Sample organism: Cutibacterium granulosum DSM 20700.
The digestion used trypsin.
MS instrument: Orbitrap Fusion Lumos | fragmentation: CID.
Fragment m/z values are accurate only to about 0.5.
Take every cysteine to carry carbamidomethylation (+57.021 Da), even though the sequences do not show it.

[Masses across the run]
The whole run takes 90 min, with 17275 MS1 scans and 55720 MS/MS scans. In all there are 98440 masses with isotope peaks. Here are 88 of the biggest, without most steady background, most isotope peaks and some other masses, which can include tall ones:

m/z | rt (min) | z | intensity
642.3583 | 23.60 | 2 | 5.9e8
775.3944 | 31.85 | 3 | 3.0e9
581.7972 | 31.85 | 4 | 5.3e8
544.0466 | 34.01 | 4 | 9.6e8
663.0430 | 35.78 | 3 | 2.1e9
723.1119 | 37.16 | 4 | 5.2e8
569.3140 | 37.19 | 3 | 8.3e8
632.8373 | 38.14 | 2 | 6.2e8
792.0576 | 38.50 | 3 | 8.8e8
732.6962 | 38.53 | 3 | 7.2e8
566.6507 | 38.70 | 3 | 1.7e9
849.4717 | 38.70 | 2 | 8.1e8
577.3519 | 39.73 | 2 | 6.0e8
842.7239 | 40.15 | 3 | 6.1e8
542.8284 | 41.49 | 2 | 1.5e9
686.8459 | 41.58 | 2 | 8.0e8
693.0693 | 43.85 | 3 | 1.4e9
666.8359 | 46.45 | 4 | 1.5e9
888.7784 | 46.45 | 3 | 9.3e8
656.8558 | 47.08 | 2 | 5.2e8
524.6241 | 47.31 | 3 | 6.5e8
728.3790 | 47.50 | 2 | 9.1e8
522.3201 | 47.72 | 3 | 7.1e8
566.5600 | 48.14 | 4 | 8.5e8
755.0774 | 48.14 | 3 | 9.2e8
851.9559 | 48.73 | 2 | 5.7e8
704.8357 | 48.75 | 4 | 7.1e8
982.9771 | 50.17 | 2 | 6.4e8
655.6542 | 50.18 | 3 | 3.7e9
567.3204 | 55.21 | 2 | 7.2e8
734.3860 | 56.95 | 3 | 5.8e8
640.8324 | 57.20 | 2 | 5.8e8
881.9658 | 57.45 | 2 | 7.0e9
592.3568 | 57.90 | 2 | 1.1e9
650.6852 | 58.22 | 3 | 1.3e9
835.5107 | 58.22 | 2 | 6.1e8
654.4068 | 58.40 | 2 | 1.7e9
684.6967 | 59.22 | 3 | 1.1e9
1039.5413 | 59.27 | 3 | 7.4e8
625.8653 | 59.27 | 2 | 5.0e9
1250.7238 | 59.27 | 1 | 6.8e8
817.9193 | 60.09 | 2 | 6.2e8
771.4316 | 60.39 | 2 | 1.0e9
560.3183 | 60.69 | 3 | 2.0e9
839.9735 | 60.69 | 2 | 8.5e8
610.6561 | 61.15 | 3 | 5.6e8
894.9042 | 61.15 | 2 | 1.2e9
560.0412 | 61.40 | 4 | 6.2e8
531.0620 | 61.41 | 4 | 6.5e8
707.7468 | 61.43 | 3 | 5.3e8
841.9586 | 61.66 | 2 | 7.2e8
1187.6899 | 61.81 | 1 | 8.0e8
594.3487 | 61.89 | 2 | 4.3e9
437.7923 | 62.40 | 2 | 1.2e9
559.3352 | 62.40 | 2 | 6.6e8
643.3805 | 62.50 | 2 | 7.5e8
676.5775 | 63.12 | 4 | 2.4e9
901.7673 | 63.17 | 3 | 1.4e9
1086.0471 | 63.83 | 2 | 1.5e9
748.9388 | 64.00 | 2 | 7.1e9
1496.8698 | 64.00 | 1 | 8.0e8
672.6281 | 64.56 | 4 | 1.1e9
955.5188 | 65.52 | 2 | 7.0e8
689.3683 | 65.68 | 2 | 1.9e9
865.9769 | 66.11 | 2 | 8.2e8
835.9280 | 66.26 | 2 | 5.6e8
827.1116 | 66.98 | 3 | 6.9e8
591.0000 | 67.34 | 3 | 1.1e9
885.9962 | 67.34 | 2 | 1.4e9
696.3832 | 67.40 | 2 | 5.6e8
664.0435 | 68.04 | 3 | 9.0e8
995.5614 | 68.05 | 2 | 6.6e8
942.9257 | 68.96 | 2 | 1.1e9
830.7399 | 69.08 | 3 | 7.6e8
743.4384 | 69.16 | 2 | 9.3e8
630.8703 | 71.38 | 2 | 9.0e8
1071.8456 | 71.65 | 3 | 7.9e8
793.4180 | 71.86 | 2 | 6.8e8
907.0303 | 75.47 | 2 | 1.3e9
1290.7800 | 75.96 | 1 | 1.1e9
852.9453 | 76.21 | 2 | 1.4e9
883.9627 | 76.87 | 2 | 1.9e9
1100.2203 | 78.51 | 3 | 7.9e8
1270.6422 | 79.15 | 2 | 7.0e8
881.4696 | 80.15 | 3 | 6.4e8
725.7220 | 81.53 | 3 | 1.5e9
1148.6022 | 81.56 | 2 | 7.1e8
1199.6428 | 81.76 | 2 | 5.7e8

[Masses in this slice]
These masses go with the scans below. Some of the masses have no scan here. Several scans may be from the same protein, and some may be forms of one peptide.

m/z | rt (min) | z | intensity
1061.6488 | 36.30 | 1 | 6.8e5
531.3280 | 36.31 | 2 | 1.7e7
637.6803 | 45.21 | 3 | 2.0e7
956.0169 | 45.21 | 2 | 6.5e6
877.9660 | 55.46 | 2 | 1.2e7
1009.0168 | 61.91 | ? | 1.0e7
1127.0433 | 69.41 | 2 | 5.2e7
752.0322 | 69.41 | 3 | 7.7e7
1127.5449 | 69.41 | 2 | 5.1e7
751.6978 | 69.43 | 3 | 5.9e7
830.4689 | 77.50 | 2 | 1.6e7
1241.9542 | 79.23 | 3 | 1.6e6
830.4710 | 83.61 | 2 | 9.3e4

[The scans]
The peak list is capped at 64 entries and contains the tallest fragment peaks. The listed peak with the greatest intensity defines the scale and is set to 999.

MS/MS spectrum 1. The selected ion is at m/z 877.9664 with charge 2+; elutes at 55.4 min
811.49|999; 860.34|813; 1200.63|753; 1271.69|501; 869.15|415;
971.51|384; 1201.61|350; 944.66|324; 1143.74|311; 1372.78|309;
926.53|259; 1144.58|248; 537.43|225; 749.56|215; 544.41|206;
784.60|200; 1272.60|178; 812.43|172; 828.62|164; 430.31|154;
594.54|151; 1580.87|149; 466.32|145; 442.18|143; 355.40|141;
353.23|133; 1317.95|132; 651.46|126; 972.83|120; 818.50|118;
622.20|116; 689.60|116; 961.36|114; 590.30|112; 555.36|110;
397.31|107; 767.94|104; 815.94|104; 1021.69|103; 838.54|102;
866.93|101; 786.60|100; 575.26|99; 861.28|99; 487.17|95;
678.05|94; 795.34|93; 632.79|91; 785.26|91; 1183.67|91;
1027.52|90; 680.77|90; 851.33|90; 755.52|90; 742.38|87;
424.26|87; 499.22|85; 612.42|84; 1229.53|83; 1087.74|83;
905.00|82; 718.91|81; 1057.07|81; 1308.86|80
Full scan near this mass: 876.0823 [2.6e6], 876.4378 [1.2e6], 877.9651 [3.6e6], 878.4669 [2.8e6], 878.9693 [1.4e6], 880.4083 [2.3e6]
Sequence: VGILTAGGDCPGLNAAIR - firm
Annotation:
- 811.49: y8
- 1200.63: y12
- 1271.69: y13
- 869.15: precursor-H2O++
- 971.51: y9
- 1201.61: y12 isotope
- 944.66: b10
- 1143.74: y11
- 1372.78: y14
- 926.53: b10-H2O
- 1144.58: y11 isotope
- 537.43: b6-H2O
- 544.41: y5
- 784.60: b9
- 1272.60: y13 isotope
- 812.43: y8 isotope
- 828.62: y17++
- 430.31: y4
- 1580.87: b17
- 466.32: b5-H2O
- 355.40: a4
- 651.46: b8-H2O
- 555.36: b6
- 1183.67: a13 or y12-NH3
- 612.42: b7
- 1308.86: b14-NH3

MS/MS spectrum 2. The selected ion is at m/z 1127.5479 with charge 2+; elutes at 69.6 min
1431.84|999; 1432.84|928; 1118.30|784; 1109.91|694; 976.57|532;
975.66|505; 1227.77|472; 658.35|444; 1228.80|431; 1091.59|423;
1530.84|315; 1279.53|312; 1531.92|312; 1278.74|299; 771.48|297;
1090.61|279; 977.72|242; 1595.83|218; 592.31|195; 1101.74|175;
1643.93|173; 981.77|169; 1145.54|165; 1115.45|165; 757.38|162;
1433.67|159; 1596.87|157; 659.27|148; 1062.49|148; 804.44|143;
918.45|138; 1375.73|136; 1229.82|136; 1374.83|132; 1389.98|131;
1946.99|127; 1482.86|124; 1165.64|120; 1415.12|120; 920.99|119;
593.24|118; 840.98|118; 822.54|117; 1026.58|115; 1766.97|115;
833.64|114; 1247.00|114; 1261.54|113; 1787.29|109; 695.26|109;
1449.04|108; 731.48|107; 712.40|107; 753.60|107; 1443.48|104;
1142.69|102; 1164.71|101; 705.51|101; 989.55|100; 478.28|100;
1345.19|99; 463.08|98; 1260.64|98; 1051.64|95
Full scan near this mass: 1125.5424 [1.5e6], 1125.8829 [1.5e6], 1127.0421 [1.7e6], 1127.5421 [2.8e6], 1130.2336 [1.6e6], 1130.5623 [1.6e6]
Sequence: EYGMELVGFHDGFLGLAQNR selected as M+1 - firm
Annotation:
- 1431.84: y13
- 1432.84: y13 isotope
- 1118.30: precursor-H2O++
- 975.66: y9
- 1227.77: y11
- 658.35: y6
- 1228.80: y11 isotope
- 1530.84: y14
- 1531.92: y14 isotope
- 1278.74: b11
- 771.48: y7
- 1090.61: y10
- 1595.83: b14
- 592.31: b5-H2O
- 1643.93: y15
- 1145.54: b10-H2O
- 1596.87: b14 isotope
- 659.27: y6 isotope
- 804.44: b7-H2O
- 918.45: y8
- 1375.73: y12 isotope
- 1374.83: y12
- 1946.99: b18-H2O
- 1482.86: b13
- 822.54: b7 or y15++
- 1026.58: b9
- 753.60: y7-H2O
- 705.51: b6-H2O
- 1260.64: b11-H2O

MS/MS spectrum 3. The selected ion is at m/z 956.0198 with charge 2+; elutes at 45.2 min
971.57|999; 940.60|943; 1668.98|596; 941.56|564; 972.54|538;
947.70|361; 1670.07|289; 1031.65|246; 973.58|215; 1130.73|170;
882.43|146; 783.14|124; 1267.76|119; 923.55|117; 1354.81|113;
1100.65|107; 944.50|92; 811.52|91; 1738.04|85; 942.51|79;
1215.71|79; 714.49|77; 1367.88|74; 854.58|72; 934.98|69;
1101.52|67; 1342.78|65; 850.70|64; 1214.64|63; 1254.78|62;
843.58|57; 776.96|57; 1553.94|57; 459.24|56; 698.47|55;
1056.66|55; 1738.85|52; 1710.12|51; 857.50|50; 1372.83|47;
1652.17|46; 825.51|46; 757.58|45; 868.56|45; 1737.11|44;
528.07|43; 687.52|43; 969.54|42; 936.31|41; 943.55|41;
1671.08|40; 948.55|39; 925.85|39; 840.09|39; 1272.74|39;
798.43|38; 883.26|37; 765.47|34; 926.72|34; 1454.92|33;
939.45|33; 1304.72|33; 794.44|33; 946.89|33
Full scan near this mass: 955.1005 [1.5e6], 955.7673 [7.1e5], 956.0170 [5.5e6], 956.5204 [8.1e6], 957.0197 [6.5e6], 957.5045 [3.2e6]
Against scan 1, this peptide measures about 156.11 Da heavier. Recurring here: that scan's y8, y9 and y14. Shifted by that mass: scan 1's b9 to 940.60 (b10 here), b10 to 1100.65 (b11 here).
Sequence: RVGILTAGGDCPGLNAAIR - firm
Annotation:
- 971.57: y9
- 940.60: b10
- 941.56: b10 isotope
- 972.54: y9 isotope
- 923.55: b10-NH3
- 1354.81: y14-H2O
- 1100.65: b11
- 811.52: y8
- 1738.04: y18-NH3
- 714.49: y7
- 1367.88: b14
- 1101.52: b11 isotope
- 1254.78: b13
- 1738.85: y18-NH3 isotope
- 1372.83: y14
- 825.51: b9
- 794.44: y8-NH3

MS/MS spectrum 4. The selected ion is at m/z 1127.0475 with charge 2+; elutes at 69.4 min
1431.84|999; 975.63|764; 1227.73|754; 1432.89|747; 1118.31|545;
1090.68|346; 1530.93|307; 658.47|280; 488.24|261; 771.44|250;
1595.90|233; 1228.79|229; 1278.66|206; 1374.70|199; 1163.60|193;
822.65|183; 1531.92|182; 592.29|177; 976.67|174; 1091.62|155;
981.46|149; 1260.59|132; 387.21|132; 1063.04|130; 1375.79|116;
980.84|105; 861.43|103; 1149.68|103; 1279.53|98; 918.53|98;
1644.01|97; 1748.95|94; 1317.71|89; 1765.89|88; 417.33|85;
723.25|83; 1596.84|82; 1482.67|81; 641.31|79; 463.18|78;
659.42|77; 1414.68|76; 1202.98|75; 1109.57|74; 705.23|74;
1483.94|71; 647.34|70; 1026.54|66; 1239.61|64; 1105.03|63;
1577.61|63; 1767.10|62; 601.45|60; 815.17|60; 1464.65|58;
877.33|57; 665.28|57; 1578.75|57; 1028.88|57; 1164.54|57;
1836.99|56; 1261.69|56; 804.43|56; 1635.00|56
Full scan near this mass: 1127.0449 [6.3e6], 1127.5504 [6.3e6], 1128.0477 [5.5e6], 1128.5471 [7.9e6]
Sequence: EYGMELVGFHDGFLGLAQNR - firm
Annotation:
- 1431.84: y13
- 975.63: y9
- 1227.73: y11
- 1432.89: y13 isotope
- 1118.31: precursor-H2O++
- 1090.68: y10
- 1530.93: y14
- 658.47: y6
- 488.24: y4
- 771.44: y7
- 1595.90: b14
- 1228.79: y11 isotope
- 1278.66: b11
- 1374.70: y12
- 1163.60: b10
- 822.65: y15++ or b7
- 1531.92: y14 isotope
- 592.29: b5-H2O
- 976.67: y9 isotope
- 1091.62: y10 isotope
- 1260.59: b11-H2O
- 1375.79: y12 isotope
- 861.43: b8-H2O
- 1279.53: b11 isotope
- 918.53: y8
- 1644.01: y15
- 1317.71: b12-H2O
- 1765.89: b16
- 417.33: y3
- 1596.84: b14 isotope
- 1482.67: b13
- 463.18: b4-H2O
- 659.42: y6 isotope
- 1026.54: b9
- 601.45: y5
- 1464.65: b13-H2O
- 1164.54: b10 isotope
- 1836.99: b17
- 1261.69: b11-H2O isotope
- 804.43: b7-H2O

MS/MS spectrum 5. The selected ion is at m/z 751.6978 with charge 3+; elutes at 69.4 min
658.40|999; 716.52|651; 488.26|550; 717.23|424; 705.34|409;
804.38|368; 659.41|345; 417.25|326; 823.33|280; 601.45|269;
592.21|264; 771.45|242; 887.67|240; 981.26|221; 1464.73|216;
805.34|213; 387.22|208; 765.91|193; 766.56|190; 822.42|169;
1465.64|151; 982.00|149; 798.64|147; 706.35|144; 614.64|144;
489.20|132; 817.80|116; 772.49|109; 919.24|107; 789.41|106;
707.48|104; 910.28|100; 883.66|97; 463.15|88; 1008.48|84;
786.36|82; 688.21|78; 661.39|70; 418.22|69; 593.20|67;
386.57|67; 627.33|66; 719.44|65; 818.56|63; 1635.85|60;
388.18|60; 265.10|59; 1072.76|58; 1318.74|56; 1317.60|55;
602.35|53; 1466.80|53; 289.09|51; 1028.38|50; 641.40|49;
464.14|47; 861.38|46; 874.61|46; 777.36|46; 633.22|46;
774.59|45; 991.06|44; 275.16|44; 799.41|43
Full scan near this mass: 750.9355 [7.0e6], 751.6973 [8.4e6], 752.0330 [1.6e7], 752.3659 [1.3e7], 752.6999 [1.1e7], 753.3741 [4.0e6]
The same neutral mass as scan 4, in a different charge state and at about the same time. Recurring here: scan 4's y3, y4, y5, y6 and y7.
Sequence: EYGMELVGFHDGFLGLAQNR - firm
Annotation:
- 658.40: y6
- 716.52: y13++
- 488.26: y4
- 705.34: b6-H2O
- 804.38: b7-H2O
- 659.41: y6 isotope
- 417.25: y3
- 601.45: y5
- 592.21: b5-H2O
- 771.45: y7
- 981.26: y18++
- 1464.73: b13-H2O
- 805.34: b7-H2O isotope
- 765.91: y14++
- 822.42: b7 or y15++
- 1465.64: b13-H2O isotope
- 798.64: b14++
- 706.35: b6-H2O isotope
- 614.64: y11++
- 489.20: y4 isotope
- 772.49: y7 isotope
- 919.24: b17++
- 789.41: b14-H2O++
- 883.66: b16++
- 463.15: b4-H2O
- 1008.48: b9-H2O
- 418.22: y3 isotope
- 593.20: b5-H2O isotope
- 265.10: a2
- 1318.74: b12-H2O isotope
- 1317.60: b12-H2O
- 602.35: y5 isotope
- 289.09: y2
- 641.40: y6-NH3
- 861.38: b8-H2O
- 874.61: b16-H2O++
- 275.16: b2-H2O

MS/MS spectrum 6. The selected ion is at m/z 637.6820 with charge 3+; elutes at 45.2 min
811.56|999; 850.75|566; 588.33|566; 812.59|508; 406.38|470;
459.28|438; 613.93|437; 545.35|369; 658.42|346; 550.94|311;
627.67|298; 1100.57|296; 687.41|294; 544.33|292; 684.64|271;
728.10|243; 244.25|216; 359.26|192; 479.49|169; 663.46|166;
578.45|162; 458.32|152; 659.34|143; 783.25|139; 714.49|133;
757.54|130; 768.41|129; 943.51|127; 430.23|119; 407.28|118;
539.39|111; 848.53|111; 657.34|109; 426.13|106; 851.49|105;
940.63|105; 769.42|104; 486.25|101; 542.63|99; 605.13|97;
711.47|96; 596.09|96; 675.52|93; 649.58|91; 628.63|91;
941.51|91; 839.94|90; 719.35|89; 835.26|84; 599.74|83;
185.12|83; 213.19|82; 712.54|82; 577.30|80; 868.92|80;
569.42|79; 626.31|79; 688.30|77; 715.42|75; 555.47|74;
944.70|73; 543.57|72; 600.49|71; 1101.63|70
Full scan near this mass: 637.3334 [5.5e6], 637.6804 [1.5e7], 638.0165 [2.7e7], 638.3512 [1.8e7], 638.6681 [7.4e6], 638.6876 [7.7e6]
Same neutral mass as scan 3, in a different charge state and at about the same time. Shared peaks include that scan's b10, b11, y7 and y8.
Sequence: RVGILTAGGDCPGLNAAIR - firm
Annotation:
- 811.56: y8
- 406.38: y8++
- 550.94: b11++
- 1100.57: b11
- 544.33: y5
- 684.64: b14++
- 359.26: y3
- 714.49: y7
- 430.23: y4
- 539.39: b5
- 657.34: y6
- 940.63: b10
- 486.25: y9++
- 711.47: b7
- 675.52: b14-H2O++
- 868.92: b18++ or y18-H2O++
- 715.42: y7 isotope
- 1101.63: b11 isotope

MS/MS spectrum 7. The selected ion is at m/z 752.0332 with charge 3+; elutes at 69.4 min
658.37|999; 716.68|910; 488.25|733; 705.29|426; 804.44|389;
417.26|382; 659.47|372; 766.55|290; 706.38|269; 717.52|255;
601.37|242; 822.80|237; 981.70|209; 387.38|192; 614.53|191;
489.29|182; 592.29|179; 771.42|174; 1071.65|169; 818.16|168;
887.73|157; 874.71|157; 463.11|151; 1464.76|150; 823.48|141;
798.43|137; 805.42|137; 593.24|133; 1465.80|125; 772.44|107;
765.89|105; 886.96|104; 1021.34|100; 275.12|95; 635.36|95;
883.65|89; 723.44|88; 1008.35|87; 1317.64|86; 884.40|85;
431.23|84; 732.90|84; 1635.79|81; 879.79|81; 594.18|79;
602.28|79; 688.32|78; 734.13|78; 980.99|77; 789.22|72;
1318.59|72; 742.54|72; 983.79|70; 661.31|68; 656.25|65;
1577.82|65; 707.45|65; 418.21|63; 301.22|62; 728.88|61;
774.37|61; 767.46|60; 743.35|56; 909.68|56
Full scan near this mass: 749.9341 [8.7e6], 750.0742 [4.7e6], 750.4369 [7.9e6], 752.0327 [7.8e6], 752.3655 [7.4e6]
Sequence: EYGMELVGFHDGFLGLAQNR selected as M+1 - firm
Annotation:
- 658.37: y6
- 716.68: y13++
- 488.25: y4
- 705.29: b6-H2O
- 804.44: b7-H2O
- 417.26: y3
- 659.47: y6 isotope
- 601.37: y5
- 822.80: y15++
- 614.53: y11++
- 489.29: y4 isotope
- 771.42: y7
- 818.16: b15-H2O++
- 874.71: b16-H2O++
- 463.11: b4-H2O
- 798.43: b14++
- 805.42: b7-H2O isotope
- 772.44: y7 isotope
- 765.89: y14++
- 886.96: y16++
- 275.12: b2-H2O
- 635.36: y17+++
- 883.65: b16++
- 723.44: b6
- 1317.64: b12-H2O
- 732.90: b13-H2O++
- 602.28: y5 isotope
- 688.32: y12++
- 980.99: y18++
- 1318.59: b12-H2O isotope
- 1577.82: b14-H2O
- 418.21: y3 isotope
- 301.22: y5++

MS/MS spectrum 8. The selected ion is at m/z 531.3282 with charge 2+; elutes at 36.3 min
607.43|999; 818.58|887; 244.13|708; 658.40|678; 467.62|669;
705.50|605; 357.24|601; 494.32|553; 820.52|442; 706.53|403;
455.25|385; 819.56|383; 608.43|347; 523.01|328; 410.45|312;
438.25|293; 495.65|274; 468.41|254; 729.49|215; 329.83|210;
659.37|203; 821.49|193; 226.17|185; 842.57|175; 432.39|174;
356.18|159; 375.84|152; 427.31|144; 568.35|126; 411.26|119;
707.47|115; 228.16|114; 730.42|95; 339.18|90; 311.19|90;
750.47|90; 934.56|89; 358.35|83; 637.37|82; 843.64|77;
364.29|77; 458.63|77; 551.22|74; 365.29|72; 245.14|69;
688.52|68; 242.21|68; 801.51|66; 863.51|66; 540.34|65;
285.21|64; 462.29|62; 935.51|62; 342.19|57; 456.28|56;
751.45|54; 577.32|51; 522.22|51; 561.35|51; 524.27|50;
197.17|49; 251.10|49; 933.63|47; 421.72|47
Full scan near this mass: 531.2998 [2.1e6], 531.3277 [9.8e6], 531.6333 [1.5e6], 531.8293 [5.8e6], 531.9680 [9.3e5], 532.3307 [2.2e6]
Sequence: AGLNVIHLPK - firm
Annotation:
- 607.43: y5
- 818.58: b8
- 244.13: y2
- 467.62: y8++
- 705.50: b7
- 357.24: y3
- 494.32: y4
- 820.52: y7
- 706.53: y6
- 455.25: b5
- 819.56: b8 isotope
- 608.43: y5 isotope
- 438.25: b5-NH3
- 821.49: y7 isotope
- 226.17: y2-H2O
- 356.18: b4
- 427.31: a5
- 568.35: b6
- 707.47: y6 isotope
- 339.18: b4-NH3
- 358.35: y3 isotope
- 242.21: b3
- 801.51: b8-NH3
- 540.34: a6
- 456.28: b5 isotope
- 933.63: y8

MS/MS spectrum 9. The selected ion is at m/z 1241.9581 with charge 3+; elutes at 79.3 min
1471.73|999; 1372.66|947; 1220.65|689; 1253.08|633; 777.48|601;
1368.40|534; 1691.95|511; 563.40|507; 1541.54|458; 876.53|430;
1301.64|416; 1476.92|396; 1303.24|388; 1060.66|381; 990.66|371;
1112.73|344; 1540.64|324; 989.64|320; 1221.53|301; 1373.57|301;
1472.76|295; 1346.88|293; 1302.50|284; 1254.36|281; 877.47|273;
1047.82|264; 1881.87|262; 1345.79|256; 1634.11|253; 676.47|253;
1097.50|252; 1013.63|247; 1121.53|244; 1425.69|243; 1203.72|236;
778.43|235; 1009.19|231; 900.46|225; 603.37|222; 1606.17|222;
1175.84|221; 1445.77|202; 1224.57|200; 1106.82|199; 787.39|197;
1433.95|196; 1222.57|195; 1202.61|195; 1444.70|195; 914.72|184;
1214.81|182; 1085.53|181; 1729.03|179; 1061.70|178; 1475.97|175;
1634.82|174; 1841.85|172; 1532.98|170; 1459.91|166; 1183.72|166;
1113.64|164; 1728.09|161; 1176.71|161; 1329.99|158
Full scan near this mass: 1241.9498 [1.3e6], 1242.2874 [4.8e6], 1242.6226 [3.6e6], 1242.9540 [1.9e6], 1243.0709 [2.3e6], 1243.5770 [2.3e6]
Sequence: MIVNGEETDMVPTIVDN[Deamidated]YDKLGLDALVTLGGGGTSK - speculative; MIVN[Deamidated]GEETDMVPTIVDNYDKLGLDALVTLGGGGTSK - speculative
The peaks do not settle the modification site.
Annotation under the best match:
- 1253.08: y25++
- 777.48: y9
- 1368.40: y27++ or b25++
- 563.40: y7
- 876.53: y10
- 1060.66: y12
- 990.66: y20++
- 1540.64: y30++
- 989.64: y11
- 877.47: y10 isotope
- 1345.79: y15
- 1634.11: y32++
- 676.47: y8
- 1097.50: y22++
- 1425.69: y28++
- 778.43: y9 isotope
- 1175.84: y13
- 1202.61: b11-NH3
- 1061.70: y12 isotope
- 1841.85: b17-H2O
- 1176.71: y13 isotope

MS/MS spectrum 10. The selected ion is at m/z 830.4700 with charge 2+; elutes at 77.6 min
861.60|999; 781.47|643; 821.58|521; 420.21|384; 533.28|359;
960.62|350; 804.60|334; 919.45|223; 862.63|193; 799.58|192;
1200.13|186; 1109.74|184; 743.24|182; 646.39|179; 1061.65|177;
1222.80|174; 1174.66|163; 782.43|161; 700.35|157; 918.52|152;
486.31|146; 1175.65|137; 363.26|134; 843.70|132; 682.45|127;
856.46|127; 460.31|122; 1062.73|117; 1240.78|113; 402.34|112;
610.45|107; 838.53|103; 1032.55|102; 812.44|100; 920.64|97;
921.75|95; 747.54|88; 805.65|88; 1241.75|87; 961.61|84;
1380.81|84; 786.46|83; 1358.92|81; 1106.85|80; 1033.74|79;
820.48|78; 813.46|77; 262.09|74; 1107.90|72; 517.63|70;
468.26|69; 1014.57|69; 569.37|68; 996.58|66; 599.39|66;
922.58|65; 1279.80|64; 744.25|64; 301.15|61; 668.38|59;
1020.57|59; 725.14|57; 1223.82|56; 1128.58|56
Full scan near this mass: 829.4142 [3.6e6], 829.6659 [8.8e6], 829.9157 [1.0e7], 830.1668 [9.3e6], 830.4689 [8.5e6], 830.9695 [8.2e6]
Sequence: DLSGILTVGGTILGTSR - firm
Annotation:
- 861.60: y9
- 781.47: b8-H2O
- 821.58: precursor-H2O++
- 420.21: y4
- 533.28: y5
- 960.62: y10
- 804.60: y8
- 862.63: y9 isotope
- 799.58: b8
- 1109.74: b12-H2O
- 646.39: y6
- 1061.65: y11
- 1222.80: b13-H2O
- 1174.66: y12
- 782.43: b8-H2O isotope
- 700.35: b7
- 486.31: b5
- 1175.65: y12 isotope
- 363.26: y3
- 682.45: b7-H2O
- 856.46: b9
- 1062.73: y11 isotope
- 1240.78: b13
- 402.34: y4-H2O
- 838.53: b9-H2O
- 747.54: y7
- 805.65: y8 isotope
- 1241.75: b13 isotope
- 961.61: y10 isotope
- 1380.81: b15-H2O
- 786.46: y8-H2O
- 262.09: y2
- 468.26: b5-H2O
- 1014.57: b11
- 996.58: b11-H2O
- 599.39: b6
- 1279.80: b14-H2O
- 1223.82: b13-H2O isotope

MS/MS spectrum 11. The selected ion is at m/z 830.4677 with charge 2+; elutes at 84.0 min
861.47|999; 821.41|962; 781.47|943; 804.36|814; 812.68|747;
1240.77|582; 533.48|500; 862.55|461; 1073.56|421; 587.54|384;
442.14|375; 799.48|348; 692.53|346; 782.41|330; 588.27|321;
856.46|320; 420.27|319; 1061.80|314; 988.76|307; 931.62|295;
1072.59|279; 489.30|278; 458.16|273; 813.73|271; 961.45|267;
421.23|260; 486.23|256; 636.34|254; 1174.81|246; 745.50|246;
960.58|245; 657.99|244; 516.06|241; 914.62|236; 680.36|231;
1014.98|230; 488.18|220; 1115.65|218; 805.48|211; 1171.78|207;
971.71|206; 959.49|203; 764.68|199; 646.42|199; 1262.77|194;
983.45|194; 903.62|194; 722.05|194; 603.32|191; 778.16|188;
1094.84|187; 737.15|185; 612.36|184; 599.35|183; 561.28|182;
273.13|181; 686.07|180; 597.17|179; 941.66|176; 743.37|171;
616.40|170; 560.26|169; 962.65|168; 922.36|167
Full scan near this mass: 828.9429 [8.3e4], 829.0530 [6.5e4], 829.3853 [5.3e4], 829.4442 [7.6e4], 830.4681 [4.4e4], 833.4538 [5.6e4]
Same precursor as scan 10, but 6 min later. Shared peaks include that scan's y4, y5, y6, y8, y9, y10, y11 and y12.
Sequence: DLSGILTVGGTILGTSR - firm
Annotation:
- 861.47: y9
- 821.41: precursor-H2O++
- 781.47: b8-H2O
- 804.36: y8
- 1240.77: b13
- 533.48: y5
- 862.55: y9 isotope
- 799.48: b8
- 782.41: b8-H2O isotope
- 588.27: y12++
- 856.46: b9
- 420.27: y4
- 1061.80: y11
- 486.23: b5
- 1174.81: y12
- 960.58: y10
- 805.48: y8 isotope
- 646.42: y6
- 599.35: b6

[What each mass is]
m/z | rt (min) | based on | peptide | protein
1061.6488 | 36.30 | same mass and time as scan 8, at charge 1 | AGLNVIHLPK | pfkA
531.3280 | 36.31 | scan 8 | AGLNVIHLPK | pfkA
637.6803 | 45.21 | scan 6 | RVGILTAGGDCPGLNAAIR | pfkA
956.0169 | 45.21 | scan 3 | RVGILTAGGDCPGLNAAIR | pfkA
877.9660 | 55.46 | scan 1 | VGILTAGGDCPGLNAAIR | pfkA
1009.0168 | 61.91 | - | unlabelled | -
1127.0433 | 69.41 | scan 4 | EYGMELVGFHDGFLGLAQNR | pfkA
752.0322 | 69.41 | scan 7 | EYGMELVGFHDGFLGLAQNR selected as M+1 | pfkA
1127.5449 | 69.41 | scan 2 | EYGMELVGFHDGFLGLAQNR selected as M+1 | pfkA
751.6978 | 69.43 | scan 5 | EYGMELVGFHDGFLGLAQNR | pfkA
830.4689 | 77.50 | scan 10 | DLSGILTVGGTILGTSR | pfkA
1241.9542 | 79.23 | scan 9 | MIVNGEETDMVPTIVDN[Deamidated]YDKLGLDALVTLGGGGTSK (only a guess) | pfkA, if the peptide is right
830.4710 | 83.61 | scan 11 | DLSGILTVGGTILGTSR | pfkA

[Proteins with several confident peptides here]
- Scans 1, 2, 3, 4, 5, 6, 7, 8, 10 and 11: 5 peptides of ATP-dependent 6-phosphofructokinase (pfkA, U1FCF5). These scans cover residues 6-24, 33-52, 60-76 and 125-134 of its 374 residues. Scan 9 may belong here too.